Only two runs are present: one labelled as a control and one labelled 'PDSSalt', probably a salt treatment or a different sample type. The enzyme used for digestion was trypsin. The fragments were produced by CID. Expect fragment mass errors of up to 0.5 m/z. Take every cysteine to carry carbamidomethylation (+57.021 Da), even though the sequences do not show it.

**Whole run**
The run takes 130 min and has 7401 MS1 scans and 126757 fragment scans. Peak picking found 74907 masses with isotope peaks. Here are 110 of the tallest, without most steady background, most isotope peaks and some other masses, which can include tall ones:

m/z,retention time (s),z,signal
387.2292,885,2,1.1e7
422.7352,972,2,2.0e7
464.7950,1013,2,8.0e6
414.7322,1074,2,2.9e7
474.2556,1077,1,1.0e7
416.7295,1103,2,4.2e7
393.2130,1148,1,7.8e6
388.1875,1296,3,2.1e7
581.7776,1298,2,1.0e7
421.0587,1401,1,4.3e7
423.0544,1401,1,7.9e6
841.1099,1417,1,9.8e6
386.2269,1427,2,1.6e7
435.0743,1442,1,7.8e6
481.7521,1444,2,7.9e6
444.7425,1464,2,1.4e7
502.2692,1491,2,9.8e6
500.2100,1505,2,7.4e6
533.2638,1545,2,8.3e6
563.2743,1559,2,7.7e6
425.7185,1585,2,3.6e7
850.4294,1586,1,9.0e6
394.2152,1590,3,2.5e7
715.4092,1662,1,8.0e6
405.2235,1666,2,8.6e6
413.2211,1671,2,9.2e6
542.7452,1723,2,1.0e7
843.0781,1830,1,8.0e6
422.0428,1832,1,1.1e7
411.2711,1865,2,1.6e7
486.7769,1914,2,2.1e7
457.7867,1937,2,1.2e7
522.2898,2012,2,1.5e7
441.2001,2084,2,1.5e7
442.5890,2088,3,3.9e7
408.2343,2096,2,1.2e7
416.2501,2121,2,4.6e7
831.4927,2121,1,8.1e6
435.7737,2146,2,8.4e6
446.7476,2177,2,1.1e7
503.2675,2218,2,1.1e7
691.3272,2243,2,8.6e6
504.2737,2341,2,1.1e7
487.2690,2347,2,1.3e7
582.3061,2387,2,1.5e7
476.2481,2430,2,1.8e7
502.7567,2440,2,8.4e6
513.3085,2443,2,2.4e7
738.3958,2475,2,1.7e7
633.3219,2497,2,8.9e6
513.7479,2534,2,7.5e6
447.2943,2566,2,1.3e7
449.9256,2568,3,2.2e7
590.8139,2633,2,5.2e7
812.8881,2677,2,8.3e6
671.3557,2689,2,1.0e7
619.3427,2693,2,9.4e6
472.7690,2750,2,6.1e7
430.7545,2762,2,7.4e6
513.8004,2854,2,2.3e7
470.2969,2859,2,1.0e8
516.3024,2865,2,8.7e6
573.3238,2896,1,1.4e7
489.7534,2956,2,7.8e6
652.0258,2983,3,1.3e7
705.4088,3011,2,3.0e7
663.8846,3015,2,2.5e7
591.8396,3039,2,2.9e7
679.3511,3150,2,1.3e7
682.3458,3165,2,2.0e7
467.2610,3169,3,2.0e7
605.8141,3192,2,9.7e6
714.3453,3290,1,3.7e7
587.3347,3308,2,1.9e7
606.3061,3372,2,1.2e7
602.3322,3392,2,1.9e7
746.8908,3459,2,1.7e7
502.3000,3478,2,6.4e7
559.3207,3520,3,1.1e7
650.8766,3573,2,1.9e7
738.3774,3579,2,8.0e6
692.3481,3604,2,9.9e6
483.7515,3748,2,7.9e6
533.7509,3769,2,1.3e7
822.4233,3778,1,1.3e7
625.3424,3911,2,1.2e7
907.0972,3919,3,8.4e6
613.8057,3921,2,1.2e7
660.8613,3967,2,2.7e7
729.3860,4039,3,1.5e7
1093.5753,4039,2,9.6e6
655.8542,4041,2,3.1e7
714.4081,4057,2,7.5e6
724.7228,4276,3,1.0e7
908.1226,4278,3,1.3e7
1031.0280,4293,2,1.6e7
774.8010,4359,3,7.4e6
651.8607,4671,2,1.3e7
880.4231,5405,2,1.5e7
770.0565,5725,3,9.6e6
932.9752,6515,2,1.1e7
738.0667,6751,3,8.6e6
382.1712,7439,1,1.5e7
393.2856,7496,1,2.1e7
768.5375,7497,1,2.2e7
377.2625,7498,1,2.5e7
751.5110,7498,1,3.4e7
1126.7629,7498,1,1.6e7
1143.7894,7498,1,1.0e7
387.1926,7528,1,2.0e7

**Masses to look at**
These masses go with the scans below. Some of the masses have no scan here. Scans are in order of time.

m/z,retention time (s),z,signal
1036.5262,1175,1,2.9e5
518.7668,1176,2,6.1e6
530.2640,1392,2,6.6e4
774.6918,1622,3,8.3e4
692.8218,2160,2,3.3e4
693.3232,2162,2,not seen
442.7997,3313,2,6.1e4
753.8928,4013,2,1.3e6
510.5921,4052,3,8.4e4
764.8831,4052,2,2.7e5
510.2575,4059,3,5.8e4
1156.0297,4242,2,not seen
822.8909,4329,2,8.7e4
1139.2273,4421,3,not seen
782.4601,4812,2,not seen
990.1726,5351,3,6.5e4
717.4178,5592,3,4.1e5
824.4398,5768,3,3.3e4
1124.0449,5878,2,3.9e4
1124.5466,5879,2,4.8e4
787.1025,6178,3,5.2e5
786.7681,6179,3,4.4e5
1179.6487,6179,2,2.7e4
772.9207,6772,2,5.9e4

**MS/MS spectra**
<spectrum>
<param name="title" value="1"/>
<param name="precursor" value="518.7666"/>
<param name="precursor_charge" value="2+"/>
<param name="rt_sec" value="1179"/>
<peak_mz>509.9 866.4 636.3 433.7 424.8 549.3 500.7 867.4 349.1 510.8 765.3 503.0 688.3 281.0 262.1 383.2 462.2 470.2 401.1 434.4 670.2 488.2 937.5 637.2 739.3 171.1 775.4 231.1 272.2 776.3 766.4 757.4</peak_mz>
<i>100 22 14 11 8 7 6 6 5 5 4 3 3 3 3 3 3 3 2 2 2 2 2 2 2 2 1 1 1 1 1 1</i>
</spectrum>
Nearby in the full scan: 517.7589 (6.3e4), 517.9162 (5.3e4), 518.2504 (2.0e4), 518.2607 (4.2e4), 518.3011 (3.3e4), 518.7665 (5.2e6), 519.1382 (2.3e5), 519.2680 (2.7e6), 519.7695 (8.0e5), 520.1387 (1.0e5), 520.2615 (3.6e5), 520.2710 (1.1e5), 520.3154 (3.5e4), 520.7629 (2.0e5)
Assigned peaks: y2 +SR 262.1 | y3 +S 349.1 | y4 +L 462.2 | y5 +S 549.3 | y6 +S 636.3 | y7 +E 765.3 | y8 +T 866.4 | y8(2+) 433.7 | b2 +VA 171.1 | b3 +T 272.2 | b4 +E 401.1 | b5 +S 488.2 | b7 +SL 688.3 | b8 +S 775.4 | y8-18(2+) 424.8 | b5-18 470.2 | b7-18 670.2 | p-18(2+) 509.9 | y6+i 637.2 | y7+i 766.4 | y8+i 867.4
Match: VATESSLSSR
Confidence in the match: very high

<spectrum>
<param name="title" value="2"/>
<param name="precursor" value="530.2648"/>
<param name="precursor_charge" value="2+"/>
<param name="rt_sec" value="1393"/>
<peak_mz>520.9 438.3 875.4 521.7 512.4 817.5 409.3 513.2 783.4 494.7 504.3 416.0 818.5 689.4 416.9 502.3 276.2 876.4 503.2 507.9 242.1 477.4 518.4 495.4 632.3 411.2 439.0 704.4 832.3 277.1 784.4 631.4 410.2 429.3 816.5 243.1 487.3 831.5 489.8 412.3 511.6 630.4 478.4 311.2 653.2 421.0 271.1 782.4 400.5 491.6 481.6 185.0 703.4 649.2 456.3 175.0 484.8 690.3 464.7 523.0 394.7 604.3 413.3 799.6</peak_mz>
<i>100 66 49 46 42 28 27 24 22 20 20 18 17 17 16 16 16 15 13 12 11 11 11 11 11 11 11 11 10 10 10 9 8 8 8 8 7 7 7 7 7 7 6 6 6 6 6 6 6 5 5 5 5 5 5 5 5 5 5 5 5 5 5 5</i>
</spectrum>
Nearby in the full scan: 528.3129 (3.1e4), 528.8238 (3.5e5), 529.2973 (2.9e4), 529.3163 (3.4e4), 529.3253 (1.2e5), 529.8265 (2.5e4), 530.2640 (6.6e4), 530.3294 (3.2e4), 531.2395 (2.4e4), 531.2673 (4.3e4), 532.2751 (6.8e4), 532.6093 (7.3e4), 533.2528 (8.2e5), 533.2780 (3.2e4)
Assigned peaks: y1 +R 175.0 | y3 +HV 411.2 | y5 +YD 689.4 | y7 +GE 875.4 | y7(2+) 438.3 | b2 +AI 185.0 | b3 +G 242.1 | b6 +EYD 649.2 | b6-18 631.4 | p-18(2+) 520.9 | y5+i 690.3 | y7+i 876.4
Match: AIGEYDHVR
Confidence in the match: very high

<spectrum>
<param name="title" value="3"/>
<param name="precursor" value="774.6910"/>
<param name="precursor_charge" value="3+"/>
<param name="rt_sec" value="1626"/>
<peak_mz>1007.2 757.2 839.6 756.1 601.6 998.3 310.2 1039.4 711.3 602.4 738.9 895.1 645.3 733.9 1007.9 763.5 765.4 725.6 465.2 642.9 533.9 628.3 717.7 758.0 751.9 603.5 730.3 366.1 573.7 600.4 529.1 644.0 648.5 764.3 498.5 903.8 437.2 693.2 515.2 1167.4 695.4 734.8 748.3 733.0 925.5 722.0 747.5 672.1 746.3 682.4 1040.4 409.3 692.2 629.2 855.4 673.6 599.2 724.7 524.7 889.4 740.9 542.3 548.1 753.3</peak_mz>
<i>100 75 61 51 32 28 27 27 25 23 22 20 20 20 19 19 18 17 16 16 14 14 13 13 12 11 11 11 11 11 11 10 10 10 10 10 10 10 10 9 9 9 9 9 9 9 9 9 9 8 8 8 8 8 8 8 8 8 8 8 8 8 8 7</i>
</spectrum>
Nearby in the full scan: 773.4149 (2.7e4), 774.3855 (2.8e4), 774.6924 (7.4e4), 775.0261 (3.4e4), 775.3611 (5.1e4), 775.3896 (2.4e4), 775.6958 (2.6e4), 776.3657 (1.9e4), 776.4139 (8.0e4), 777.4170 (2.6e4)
Assigned peaks: y2 +YK 310.2 | y5 +EKD 682.4 | y8 +GAD 925.5 | y10 +GG 1039.4 | y11 +Q 1167.4 | y17(2+) 839.6 | y18(2+) +Q 903.8 | y19(3+) +H 648.5 | b5 645.3 | b7 +PI 855.4 | b16(2+) 763.5 | b20(2+) 1007.2 | b5-17 628.3 | y10+i 1040.4
Match: YSEHQPIGTAAQGGGADEKDYK
Confidence in the match: high

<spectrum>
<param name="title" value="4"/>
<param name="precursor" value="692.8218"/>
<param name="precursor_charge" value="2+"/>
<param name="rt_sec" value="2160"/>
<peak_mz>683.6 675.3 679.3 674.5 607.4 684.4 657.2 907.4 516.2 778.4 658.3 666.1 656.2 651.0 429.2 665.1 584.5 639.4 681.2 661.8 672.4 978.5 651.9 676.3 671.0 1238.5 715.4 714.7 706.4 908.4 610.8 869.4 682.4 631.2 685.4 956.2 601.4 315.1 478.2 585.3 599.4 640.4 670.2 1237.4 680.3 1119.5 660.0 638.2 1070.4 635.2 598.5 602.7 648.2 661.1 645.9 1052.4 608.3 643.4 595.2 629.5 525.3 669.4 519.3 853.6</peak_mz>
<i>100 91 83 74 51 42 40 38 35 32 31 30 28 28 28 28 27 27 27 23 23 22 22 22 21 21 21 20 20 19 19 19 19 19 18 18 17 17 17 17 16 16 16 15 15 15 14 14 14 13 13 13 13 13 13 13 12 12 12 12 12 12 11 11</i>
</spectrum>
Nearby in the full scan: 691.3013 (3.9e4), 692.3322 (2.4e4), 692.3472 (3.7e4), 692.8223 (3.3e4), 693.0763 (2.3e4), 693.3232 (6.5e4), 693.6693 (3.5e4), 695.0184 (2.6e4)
Assigned peaks: y3 +PAK 315.1 | y4 +N 429.2 | y5 +S 516.2 | y6 +Y 679.3 | y7 +V 778.4 | y8 +E 907.4 | y9 +A 978.5 | y12(2+) +GDY 657.2 | b5 478.2 | b7 +EV 706.4 | b8 +Y 869.4 | b10 +SN 1070.4 | b12 +PA 1238.5 | b10-18 1052.4 | p-18(2+) 683.6 | y6+i 680.3 | y8+i 908.4
Match: AGDYAEVYSNPAK
Confidence in the match: very high

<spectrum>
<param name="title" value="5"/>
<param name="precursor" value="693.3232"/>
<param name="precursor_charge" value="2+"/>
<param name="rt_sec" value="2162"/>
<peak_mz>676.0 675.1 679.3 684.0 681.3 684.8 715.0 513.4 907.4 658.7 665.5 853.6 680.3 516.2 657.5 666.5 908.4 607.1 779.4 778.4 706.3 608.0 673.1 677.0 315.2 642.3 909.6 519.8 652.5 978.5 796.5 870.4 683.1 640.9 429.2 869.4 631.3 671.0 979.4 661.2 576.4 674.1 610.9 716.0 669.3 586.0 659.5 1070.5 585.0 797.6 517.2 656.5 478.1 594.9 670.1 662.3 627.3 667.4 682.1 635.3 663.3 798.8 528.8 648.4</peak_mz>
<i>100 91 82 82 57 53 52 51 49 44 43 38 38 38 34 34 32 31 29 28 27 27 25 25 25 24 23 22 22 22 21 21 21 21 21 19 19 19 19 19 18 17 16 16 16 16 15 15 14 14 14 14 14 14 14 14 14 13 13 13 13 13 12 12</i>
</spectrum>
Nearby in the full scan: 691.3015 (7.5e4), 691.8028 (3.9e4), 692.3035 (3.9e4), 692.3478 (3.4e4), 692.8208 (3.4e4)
Assigned peaks: y3 +PAK 315.2 | y4 +N 429.2 | y5 +S 516.2 | y6 +Y 679.3 | y7 +V 778.4 | y8 +E 907.4 | y9 +A 978.5 | y12(2+) +GDY 657.5 | b5 478.1 | b6 +E 607.1 | b7 +V 706.3 | b8 +Y 869.4 | b10 +SN 1070.5 | p-18(2+) 684.0 | y5+i 517.2 | y6+i 680.3 | y8+i 908.4
Match: AGDYAEVYSNPAK isolated at M+1
Confidence in the match: very high

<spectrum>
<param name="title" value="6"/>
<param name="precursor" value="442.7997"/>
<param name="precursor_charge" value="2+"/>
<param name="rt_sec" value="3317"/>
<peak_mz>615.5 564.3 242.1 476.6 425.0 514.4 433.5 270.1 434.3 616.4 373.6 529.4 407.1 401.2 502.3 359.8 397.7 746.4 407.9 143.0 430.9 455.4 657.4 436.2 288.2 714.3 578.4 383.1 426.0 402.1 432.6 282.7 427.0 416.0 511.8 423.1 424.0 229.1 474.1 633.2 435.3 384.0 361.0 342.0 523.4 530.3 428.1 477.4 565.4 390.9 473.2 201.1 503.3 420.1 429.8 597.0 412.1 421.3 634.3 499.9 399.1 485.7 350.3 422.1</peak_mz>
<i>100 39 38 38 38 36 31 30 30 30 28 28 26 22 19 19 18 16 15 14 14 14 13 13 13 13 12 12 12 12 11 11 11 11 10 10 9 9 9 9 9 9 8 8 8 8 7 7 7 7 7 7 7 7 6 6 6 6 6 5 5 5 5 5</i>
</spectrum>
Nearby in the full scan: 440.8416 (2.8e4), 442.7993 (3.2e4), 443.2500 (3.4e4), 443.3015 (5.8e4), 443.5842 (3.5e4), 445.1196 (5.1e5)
Assigned peaks: y2 +LR 288.2 | y3 +L 401.2 | y4 +T 502.3 | y5 +I 615.5 | y6 +V 714.3 | b3 +IGV 270.1 | b4 +I 383.1 | a2 143.0 | a3 242.1 | p-18(2+) 433.5 | y4+i 503.3 | y5+i 616.4
Match: IGVITLLR
Confidence in the match: high

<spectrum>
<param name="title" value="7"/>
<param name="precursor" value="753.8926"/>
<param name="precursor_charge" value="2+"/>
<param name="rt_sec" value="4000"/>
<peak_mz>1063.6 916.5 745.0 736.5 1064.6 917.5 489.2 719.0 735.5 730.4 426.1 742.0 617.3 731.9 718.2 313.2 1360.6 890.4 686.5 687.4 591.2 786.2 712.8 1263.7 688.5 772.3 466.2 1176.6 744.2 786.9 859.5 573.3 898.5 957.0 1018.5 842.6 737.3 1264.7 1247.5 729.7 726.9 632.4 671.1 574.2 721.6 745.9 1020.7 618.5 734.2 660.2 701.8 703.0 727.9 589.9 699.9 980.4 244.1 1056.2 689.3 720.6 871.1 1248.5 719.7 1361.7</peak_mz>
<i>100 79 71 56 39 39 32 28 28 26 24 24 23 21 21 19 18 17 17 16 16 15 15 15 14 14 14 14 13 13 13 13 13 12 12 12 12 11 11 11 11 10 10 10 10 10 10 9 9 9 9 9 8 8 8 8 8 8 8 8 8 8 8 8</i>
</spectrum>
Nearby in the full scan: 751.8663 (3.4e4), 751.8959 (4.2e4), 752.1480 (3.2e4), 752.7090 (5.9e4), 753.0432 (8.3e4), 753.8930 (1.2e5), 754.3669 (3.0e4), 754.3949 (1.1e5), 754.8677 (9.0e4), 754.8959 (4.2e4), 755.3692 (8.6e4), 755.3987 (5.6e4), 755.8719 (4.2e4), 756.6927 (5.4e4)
Assigned peaks: y4 489.2 | y5 +Q 617.3 | y6 +L 730.4 | y7 +E 859.5 | y8 +G 916.5 | y9 +F 1063.6 | y10 +I 1176.6 | y11 +S 1263.7 | y11(2+) 632.4 | b2 +NE 244.1 | b5 +SIF 591.2 | b8 +GEL 890.4 | b9 +Q 1018.5 | b11 +TQ 1247.5 | b12 +L 1360.6 | y8-18 898.5 | b3-18 313.2 | b4-18 426.1 | b5-18 573.3 | p-18(2+) 745.0 | y8+i 917.5 | y9+i 1064.6 | b11+i 1248.5 | y11+i 1264.7 | b12+i 1361.7
Match: NESIFGELQTQLK
Confidence in the match: very high

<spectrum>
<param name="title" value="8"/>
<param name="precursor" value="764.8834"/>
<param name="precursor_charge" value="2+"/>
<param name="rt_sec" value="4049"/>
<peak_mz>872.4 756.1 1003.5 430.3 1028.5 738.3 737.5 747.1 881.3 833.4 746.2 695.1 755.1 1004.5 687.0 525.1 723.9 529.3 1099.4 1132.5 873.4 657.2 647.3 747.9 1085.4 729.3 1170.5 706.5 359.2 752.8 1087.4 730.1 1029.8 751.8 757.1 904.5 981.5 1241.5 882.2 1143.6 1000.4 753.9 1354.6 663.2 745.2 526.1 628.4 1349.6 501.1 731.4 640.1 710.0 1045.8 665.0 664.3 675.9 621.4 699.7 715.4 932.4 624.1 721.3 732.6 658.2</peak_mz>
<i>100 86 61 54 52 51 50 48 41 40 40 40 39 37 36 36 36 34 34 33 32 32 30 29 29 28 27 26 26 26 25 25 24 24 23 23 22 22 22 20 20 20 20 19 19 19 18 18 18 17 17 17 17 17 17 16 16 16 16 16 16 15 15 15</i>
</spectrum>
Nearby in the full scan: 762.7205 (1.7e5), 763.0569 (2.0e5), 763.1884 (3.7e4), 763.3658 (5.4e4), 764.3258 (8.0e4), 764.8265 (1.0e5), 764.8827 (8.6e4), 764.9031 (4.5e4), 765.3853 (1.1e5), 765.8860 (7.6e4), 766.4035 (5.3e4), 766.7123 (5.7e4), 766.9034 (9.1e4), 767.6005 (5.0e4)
Assigned peaks: y3 +ALR 359.2 | y4 +A 430.3 | y5 +V 529.3 | y6 +V 628.4 | y8 +DE 872.4 | y10 +GV 1028.5 | y11 +D 1143.6 | y13(2+) +ND 687.0 | b5 501.1 | b7 +GV 657.2 | b10 +DEV 1000.4 | b11 +V 1099.4 | b12 +A 1170.5 | b13 +A 1241.5 | b14 +L 1354.6 | p-18(2+) 756.1 | b7+i 658.2 | y8+i 873.4
Match: GVNDDGVDEVVAALR
Confidence in the match: very high

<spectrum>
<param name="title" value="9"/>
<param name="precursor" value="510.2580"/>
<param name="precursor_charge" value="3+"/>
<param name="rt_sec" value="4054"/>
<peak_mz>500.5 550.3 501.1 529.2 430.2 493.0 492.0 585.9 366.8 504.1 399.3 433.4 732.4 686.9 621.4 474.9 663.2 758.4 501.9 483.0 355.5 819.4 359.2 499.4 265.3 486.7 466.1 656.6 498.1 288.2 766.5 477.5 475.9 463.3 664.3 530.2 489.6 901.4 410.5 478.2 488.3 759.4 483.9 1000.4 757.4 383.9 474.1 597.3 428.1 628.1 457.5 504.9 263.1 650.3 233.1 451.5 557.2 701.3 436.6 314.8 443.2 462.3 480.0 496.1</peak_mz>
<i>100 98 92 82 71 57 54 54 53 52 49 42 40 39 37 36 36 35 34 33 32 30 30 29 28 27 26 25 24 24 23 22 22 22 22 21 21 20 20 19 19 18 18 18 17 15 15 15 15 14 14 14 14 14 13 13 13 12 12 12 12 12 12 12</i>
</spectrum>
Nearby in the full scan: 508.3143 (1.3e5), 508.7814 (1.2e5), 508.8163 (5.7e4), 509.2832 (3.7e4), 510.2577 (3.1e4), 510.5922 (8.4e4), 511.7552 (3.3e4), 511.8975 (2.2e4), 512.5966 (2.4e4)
The same neutral mass as scan 8, in a different charge state and at about the same time. The peaks in common include scan 8's b5, b10, y3, y4, y5 and y13(2+).
Assigned peaks: y2 +LR 288.2 | y3 +A 359.2 | y4 +A 430.2 | y5 +V 529.2 | y5(2+) 265.3 | y6(2+) +V 314.8 | y7 +E 757.4 | y8(2+) +D 436.6 | y9(2+) +V 486.7 | y13(2+) 686.9 | b5 501.1 | b9 901.4 | b9(2+) 451.5 | b10 +V 1000.4 | b11(2+) +V 550.3 | b12(2+) +A 585.9 | b13(2+) +A 621.4 | y5+i 530.2
Match: GVNDDGVDEVVAALR
Confidence in the match: very high

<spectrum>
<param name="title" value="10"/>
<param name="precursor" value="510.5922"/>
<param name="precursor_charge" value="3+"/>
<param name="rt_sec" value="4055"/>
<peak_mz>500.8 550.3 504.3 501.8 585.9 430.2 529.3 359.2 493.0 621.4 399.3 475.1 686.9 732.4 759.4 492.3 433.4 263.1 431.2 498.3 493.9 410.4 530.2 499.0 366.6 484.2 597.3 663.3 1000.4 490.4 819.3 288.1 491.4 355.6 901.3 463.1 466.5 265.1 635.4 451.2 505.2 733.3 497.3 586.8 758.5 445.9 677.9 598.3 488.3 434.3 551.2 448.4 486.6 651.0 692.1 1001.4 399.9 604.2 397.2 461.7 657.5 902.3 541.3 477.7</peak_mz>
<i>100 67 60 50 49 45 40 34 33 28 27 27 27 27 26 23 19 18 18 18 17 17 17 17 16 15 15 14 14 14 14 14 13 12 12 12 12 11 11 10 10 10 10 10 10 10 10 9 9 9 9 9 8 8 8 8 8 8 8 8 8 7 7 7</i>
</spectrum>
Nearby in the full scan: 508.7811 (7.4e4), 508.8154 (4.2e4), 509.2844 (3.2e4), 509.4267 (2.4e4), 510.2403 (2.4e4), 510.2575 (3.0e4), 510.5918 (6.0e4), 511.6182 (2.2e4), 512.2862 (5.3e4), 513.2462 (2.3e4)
Assigned peaks: y2 +LR 288.1 | y3 +A 359.2 | y4 +A 430.2 | y5 +V 529.3 | y9(2+) 486.6 | y13(2+) 686.9 | b7 657.5 | b9 +DE 901.3 | b9(2+) 451.2 | b10 +V 1000.4 | b10(2+) 500.8 | b11(2+) +V 550.3 | b12(2+) +A 585.9 | b5-17 484.2 | b14(2+) or y13-18(2+) 677.9 | p-18(3+) 504.3 | y4+i 431.2 | y5+i 530.2 | b9+i 902.3 | b10+i 1001.4
Match: GVNDDGVDEVVAALR isolated at M+1
Confidence in the match: very high

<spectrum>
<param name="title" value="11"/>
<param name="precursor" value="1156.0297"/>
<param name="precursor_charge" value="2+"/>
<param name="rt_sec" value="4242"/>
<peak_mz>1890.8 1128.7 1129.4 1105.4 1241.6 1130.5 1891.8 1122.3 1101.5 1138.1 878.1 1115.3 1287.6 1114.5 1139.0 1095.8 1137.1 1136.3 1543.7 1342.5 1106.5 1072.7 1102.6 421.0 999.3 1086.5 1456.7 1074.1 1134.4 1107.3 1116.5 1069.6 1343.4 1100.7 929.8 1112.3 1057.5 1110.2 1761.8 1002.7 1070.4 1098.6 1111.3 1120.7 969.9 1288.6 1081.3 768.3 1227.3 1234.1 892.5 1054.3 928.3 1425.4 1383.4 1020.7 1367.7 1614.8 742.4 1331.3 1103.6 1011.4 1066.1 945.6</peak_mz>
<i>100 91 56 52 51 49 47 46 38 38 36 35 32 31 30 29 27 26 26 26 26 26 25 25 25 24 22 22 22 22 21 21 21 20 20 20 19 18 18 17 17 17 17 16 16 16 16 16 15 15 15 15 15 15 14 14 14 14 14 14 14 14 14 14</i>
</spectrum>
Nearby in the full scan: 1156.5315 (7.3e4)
Assigned peaks: y4 421.0 | y7 +AFE 768.3 | y10 +TNS 1070.4 | y13 +AEI 1383.4 | y20(2+) 1120.7 | b6 742.4 | b8 +SV 928.3 | b9 +A 999.3 | b10 +E 1128.7 | b11 +I 1241.6 | b12 +T 1342.5 | b13 +N 1456.7 | b14 +S 1543.7 | b15 +A 1614.8 | b16 +F 1761.8 | b17 +E 1890.8 | b12+i 1343.4 | b17+i 1891.8
Match: AYHEQLSVAEITNSAFEPSSM
Confidence in the match: very high

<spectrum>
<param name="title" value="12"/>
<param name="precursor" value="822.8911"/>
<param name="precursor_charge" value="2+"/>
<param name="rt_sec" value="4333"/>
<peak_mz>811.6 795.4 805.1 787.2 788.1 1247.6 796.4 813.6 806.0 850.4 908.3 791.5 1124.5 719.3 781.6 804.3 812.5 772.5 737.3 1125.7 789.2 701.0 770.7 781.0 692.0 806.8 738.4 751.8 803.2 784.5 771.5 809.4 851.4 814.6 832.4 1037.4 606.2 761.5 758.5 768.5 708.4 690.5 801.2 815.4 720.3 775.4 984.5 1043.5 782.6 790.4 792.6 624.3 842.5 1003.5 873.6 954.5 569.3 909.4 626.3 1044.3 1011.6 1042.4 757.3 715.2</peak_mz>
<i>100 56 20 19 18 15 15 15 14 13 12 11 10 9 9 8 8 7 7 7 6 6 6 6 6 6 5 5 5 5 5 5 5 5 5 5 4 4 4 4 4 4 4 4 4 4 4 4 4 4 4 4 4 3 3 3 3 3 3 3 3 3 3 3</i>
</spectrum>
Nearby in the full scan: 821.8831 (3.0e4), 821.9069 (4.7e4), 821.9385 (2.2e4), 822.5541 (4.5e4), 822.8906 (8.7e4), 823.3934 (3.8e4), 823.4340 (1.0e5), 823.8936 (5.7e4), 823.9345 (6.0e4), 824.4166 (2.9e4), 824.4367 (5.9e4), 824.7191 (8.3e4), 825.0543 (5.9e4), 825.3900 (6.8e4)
Assigned peaks: y4 569.3 | y6 +PE 795.4 | y7 +L 908.3 | y8 +E 1037.4 | y9 +S 1124.5 | b6 737.3 | b7 +L 850.4 | b6-18 719.3 | b7-18 832.4 | b6-18+i 720.3 | y6+i 796.4 | b7+i 851.4 | y7+i 909.4
Match: IMYLSELPEFCSR
Confidence in the match: very high

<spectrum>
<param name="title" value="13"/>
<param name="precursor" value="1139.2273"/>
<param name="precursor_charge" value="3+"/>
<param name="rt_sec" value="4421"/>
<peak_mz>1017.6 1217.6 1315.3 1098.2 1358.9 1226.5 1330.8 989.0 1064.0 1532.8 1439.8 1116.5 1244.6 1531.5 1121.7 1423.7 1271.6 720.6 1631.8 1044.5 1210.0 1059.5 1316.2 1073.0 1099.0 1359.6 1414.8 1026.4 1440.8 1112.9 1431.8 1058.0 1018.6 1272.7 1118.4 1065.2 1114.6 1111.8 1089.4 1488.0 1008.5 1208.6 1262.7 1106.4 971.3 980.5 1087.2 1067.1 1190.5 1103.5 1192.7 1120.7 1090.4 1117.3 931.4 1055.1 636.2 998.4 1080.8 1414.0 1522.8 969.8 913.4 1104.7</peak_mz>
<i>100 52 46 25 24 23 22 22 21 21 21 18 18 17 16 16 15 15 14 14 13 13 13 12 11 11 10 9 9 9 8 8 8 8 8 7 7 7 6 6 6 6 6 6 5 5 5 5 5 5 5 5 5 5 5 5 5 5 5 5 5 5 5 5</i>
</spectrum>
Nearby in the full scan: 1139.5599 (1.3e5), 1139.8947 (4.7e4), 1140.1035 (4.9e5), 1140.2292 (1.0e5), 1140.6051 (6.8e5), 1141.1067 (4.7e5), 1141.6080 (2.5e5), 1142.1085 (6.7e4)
Assigned peaks: y9 1059.5 | y11 +PD 1271.6 | y13 +PA 1439.8 | y13(2+) 720.6 | y19(2+) 1067.1 | y22(2+) +PST 1210.0 | y24(2+) +PN 1315.3 | y25(2+) +S 1358.9 | y26(2+) +E 1423.7 | y27(2+) +E 1488.0 | y28(2+) +S 1531.5 | b9 998.4 | b18(2+) 989.0 | b20(2+) +PA 1073.0 | b21(2+) +P 1121.7 | y29(3+) or b20-18(2+) 1064.0 | y11+i 1272.7 | y13+i 1440.8
Match: ILQSEESPNPSTDLEHAQPAPDPVLDEFLAR
Confidence in the match: high

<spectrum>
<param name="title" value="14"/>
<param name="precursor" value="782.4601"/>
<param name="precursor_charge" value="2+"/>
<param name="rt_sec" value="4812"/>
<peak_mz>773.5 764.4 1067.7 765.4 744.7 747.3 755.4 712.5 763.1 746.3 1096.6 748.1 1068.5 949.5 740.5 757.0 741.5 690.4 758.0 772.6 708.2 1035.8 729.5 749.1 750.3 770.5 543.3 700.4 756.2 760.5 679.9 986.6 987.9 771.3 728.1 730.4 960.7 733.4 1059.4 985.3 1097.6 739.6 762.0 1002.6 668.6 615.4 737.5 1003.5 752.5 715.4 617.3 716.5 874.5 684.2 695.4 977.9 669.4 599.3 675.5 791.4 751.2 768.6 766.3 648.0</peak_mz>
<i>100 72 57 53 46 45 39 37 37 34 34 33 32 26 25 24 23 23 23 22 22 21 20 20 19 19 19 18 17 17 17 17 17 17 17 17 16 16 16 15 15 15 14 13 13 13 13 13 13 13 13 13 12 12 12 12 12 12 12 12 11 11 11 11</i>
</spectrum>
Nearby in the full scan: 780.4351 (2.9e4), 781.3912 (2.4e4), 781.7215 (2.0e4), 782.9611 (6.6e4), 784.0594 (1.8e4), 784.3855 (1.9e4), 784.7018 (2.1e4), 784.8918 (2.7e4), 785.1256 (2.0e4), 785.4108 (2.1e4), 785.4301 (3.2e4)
Assigned peaks: y5 543.3 | y6 +F 690.4 | y7 +T 791.4 | y9 +SA 949.5 | y10 +F 1096.6 | b5 615.4 | b8 +SAT 874.5 | b7-18 755.4 | y10+i 1097.6
Match: QLLLFSATFPVTVK
Confidence in the match: high

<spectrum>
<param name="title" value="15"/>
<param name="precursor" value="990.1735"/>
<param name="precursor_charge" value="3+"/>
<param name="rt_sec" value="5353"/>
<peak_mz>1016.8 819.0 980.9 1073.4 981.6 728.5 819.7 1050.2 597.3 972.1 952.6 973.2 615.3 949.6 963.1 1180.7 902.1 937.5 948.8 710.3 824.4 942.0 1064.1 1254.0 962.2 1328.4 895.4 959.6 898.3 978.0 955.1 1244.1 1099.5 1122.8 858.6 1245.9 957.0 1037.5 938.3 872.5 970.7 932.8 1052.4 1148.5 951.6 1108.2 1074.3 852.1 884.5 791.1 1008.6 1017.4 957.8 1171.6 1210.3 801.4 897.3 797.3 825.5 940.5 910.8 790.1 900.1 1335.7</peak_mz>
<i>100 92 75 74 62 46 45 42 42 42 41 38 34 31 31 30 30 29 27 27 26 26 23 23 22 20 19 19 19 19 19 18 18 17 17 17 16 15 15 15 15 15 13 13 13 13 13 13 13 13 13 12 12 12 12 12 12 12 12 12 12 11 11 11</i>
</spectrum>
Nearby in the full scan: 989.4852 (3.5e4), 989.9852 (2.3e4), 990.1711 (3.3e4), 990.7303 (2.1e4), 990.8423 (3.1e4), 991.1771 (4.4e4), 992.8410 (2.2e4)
Assigned peaks: y17(2+) 858.6 | y18(2+) +S 902.1 | y19(2+) +T 952.6 | y20(2+) +G 980.9 | y21(2+) +A 1016.8 | y22(2+) +I 1073.4 | y23(2+) +V 1122.8 | y25(2+) +FD 1254.0 | b7 824.4 | b8 +I 937.5 | b9 +A 1008.6 | b19(2+) 942.0 | b21(2+) or y22-18(2+) 1064.1 | b7+i 825.5
Match: IADYFDVIAGTSTGALVTSMLAAPGENKR
Confidence in the match: high

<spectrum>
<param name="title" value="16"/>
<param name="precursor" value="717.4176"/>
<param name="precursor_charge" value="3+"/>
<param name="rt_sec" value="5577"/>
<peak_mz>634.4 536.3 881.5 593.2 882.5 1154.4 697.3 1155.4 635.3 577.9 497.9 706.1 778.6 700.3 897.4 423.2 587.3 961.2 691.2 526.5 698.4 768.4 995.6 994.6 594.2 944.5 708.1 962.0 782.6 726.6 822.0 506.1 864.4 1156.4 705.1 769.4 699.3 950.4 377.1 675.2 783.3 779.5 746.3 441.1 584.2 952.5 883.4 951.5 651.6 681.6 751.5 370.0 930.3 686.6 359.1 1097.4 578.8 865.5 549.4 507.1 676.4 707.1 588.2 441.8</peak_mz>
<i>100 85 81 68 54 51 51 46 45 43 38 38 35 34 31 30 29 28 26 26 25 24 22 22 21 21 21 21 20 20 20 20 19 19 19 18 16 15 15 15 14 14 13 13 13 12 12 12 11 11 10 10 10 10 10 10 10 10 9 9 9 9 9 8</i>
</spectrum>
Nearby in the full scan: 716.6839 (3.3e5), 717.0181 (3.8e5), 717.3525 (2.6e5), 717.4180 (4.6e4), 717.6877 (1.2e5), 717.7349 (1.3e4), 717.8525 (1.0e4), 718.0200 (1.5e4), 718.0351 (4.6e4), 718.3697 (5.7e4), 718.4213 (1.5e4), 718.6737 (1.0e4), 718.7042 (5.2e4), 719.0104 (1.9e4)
Assigned peaks: y3 +LLN 359.1 | y5 +ID 587.3 | y10 1097.4 | y10(2+) 549.4 | y14(2+) 726.6 | b6 584.2 | b9 +DVV 897.4 | b16(2+) 782.6 | y11(2+) or b12(2+) 577.9 | y11 or b12 1154.4 | y5+i 588.2
Match: VLSQGVDVVVGTPGRVIDLLN
Confidence in the match: low
Competing matches: GEVRCGGVLLLLAGGIPAIGAR isolated at M+1 [very low]

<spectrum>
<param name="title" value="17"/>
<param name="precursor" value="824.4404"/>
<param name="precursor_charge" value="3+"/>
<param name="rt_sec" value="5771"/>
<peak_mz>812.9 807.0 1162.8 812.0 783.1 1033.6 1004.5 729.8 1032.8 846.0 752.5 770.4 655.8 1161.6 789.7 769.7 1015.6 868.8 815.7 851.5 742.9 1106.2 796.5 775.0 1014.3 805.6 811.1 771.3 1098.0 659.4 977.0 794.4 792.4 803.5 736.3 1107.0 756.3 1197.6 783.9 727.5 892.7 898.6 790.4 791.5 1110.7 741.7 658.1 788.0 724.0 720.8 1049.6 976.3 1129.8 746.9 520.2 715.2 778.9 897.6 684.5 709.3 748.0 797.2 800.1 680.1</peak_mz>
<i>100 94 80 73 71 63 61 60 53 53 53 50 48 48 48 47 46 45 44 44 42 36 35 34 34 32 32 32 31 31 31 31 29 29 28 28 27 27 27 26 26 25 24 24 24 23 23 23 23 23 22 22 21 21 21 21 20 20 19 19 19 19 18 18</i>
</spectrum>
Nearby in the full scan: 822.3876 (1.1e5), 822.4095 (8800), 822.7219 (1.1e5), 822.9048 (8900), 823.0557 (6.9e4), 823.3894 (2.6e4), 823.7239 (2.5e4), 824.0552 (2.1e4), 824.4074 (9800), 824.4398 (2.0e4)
Assigned peaks: y4 520.2 | y6 +TD 736.3 | y7 +D 851.5 | y8 +Y 1014.3 | y9 +F 1161.6 | y12(2+) +TQL 752.5 | b8 756.3 | b12 1197.6 | b13(2+) +L 655.8 | b14(2+) +F 729.8 | b15(2+) +Y 811.1 | b16(2+) +D 868.8
Match: KVDAGADVIVTQLFYDTDIFLK
Confidence in the match: very high

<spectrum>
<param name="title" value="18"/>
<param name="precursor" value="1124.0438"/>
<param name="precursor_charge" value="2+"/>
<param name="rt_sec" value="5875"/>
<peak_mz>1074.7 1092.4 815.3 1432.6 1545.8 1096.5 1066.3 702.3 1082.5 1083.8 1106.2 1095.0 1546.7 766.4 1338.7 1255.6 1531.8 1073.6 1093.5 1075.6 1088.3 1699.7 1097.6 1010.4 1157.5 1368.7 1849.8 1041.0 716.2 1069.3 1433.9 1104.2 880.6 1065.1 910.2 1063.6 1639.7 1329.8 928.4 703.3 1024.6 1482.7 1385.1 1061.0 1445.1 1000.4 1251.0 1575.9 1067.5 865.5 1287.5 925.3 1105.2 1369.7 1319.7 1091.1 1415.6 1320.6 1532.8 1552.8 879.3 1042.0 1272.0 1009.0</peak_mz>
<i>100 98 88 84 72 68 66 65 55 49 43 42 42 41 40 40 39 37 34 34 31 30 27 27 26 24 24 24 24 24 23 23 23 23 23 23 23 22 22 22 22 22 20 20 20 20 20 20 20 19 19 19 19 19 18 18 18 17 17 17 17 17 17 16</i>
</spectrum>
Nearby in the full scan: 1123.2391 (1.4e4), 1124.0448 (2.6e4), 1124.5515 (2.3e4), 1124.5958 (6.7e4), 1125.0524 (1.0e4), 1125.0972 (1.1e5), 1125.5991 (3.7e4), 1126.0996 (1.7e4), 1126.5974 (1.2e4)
Assigned peaks: y6 702.3 | y7 +L 815.3 | y8 +I 928.4 | y11 +NNV 1255.6 | y12 +L 1368.7 | y13 +Y 1531.8 | b6 716.2 | b7 +Y 879.3 | b11 1319.7 | b12 +I 1432.6 | b13 +L 1545.8 | b12-17 1415.6 | y6+i 703.3 | b11+i 1320.6 | y12+i 1369.7 | y13+i 1532.8 | b13+i 1546.7
Match: DEMQLVYLNNVILPDEVDQ
Confidence in the match: high

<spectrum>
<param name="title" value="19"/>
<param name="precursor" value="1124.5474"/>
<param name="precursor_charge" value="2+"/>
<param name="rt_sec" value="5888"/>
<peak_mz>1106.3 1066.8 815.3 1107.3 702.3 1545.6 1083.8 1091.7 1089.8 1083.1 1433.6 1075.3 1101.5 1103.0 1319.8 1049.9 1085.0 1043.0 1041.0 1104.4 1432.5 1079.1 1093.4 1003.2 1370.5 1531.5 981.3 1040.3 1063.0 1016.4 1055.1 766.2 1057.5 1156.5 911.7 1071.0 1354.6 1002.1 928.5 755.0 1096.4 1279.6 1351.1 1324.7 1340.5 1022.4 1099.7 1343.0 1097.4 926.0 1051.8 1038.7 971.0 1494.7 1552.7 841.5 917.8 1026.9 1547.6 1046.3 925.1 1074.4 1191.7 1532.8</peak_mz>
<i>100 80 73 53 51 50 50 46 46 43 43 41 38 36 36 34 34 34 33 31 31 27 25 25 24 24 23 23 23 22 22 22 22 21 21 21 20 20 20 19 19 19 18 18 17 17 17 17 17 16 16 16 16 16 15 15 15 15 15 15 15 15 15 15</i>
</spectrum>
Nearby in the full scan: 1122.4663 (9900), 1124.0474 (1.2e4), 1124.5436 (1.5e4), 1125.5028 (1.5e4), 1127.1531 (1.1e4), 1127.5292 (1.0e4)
Assigned peaks: no ion series assigned
Match: not identified

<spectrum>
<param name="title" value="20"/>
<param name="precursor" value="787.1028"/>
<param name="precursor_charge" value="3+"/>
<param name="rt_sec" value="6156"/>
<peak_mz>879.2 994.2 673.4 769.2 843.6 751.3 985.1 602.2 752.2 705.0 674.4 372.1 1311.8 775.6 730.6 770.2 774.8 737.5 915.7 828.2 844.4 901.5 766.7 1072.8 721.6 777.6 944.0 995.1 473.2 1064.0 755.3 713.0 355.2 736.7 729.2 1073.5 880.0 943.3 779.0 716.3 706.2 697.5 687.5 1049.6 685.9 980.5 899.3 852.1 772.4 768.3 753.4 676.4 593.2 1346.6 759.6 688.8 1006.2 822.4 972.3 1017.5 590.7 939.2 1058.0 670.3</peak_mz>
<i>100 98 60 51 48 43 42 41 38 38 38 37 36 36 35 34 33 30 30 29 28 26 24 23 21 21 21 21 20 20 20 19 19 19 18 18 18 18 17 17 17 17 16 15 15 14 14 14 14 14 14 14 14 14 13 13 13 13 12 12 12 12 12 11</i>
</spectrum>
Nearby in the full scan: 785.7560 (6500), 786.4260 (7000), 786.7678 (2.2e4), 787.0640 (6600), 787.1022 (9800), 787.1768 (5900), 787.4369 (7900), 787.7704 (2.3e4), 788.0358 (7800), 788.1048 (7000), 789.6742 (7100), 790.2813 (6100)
Assigned peaks: y3 +QPK 372.1 | y4 +T 473.2 | y5 +E 602.2 | y6 +A 673.4 | y8 +LL 899.3 | y16(2+) 915.7 | y19(2+) +VSQ 1072.8 | b12 1346.6 | b13(2+) +L 730.6 | b15(2+) +LL 843.6 | b16(2+) +A 879.2 | b18(2+) +ET 994.2 | b19(2+) +Q 1058.0 | y3-17 355.2 | y7-18 768.3 | b18-18(2+) 985.1
Match: TIVSQYGQQILDLLLAETQPK isolated at M+1
Confidence in the match: high

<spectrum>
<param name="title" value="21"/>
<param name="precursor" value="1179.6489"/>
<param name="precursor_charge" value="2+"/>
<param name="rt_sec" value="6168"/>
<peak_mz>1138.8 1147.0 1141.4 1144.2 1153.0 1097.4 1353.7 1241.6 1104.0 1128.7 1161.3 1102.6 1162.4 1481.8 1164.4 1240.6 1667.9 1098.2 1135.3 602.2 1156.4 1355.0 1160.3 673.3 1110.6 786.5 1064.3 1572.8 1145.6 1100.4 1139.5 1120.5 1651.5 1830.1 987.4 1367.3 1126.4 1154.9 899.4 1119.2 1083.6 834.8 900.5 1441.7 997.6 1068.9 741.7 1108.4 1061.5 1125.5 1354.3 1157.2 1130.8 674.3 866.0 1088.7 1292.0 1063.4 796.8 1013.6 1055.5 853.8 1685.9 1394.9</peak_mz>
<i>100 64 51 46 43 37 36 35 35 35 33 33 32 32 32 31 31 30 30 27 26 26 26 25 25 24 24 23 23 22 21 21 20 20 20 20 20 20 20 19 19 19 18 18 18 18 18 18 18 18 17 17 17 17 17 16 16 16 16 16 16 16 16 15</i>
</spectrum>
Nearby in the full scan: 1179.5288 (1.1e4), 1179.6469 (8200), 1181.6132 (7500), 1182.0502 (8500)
Assigned peaks: y5 602.2 | y6 +A 673.3 | y7 +L 786.5 | y8 +L 899.4 | y11 +LDL 1240.6 | y12 +I 1353.7 | y13 +Q 1481.8 | y16 +YGQ 1830.1 | b14 1572.8 | b15 +L 1685.9 | y10-17 1110.6 | b9-18 987.4 | b13-18 1441.7 | b15-18 1667.9
Match: TIVSQYGQQILDLLLAETQPK
Confidence in the match: high

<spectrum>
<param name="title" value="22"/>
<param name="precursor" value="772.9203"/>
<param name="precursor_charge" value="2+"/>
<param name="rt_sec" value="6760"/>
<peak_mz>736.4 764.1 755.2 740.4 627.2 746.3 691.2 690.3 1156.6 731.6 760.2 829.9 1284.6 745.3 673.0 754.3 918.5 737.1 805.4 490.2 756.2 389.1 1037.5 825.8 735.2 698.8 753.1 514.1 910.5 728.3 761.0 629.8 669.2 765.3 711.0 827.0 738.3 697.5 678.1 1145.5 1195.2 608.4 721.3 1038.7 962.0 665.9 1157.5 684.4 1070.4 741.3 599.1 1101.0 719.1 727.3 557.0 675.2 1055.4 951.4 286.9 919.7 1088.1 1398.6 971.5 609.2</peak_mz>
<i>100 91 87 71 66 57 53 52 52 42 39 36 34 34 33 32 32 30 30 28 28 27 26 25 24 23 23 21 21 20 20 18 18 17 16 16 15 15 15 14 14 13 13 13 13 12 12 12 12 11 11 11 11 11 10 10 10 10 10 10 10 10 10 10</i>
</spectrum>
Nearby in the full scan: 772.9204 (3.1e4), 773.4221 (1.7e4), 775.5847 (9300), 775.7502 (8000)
Assigned peaks: y4 389.1 | y5 +T 490.2 | y7 +SL 690.3 | y8 +D 805.4 | y9 +I 918.5 | y12 +GGL 1145.5 | y13(2+) +L 629.8 | b5 514.1 | b6 +L 627.2 | b7 +I 740.4 | b10 +DSL 1055.4 | b11 +T 1156.6 | b13 +GA 1284.6 | b14 +N 1398.6 | b6-18 609.2 | b10-18 1037.5 | p-18(2+) 764.1 | b7+i 741.3 | y9+i 919.7 | b10-18+i 1038.7 | b11+i 1157.5
Match: (+42.01)-MILGGLIDSLTGANK
Confidence in the match: very high

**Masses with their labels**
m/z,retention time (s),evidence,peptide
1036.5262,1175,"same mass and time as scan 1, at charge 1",VATESSLSSR
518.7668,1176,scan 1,VATESSLSSR
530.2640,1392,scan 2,AIGEYDHVR
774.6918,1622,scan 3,YSEHQPIGTAAQGGGADEKDYK
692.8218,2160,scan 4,AGDYAEVYSNPAK
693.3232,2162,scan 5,AGDYAEVYSNPAK isolated at M+1
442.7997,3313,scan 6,IGVITLLR
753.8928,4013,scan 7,NESIFGELQTQLK
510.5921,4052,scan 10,GVNDDGVDEVVAALR isolated at M+1
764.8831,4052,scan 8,GVNDDGVDEVVAALR
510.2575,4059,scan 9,GVNDDGVDEVVAALR
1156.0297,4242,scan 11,AYHEQLSVAEITNSAFEPSSM
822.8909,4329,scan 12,IMYLSELPEFCSR
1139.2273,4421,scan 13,ILQSEESPNPSTDLEHAQPAPDPVLDEFLAR
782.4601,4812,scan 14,QLLLFSATFPVTVK
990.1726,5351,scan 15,IADYFDVIAGTSTGALVTSMLAAPGENKR
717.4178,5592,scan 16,VLSQGVDVVVGTPGRVIDLLN (uncertain)
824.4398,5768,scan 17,KVDAGADVIVTQLFYDTDIFLK
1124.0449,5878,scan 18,DEMQLVYLNNVILPDEVDQ
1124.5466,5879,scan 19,no label
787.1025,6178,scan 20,TIVSQYGQQILDLLLAETQPK isolated at M+1
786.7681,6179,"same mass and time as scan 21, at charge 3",TIVSQYGQQILDLLLAETQPK
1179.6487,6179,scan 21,TIVSQYGQQILDLLLAETQPK
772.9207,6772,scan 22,(+42.01)-MILGGLIDSLTGANK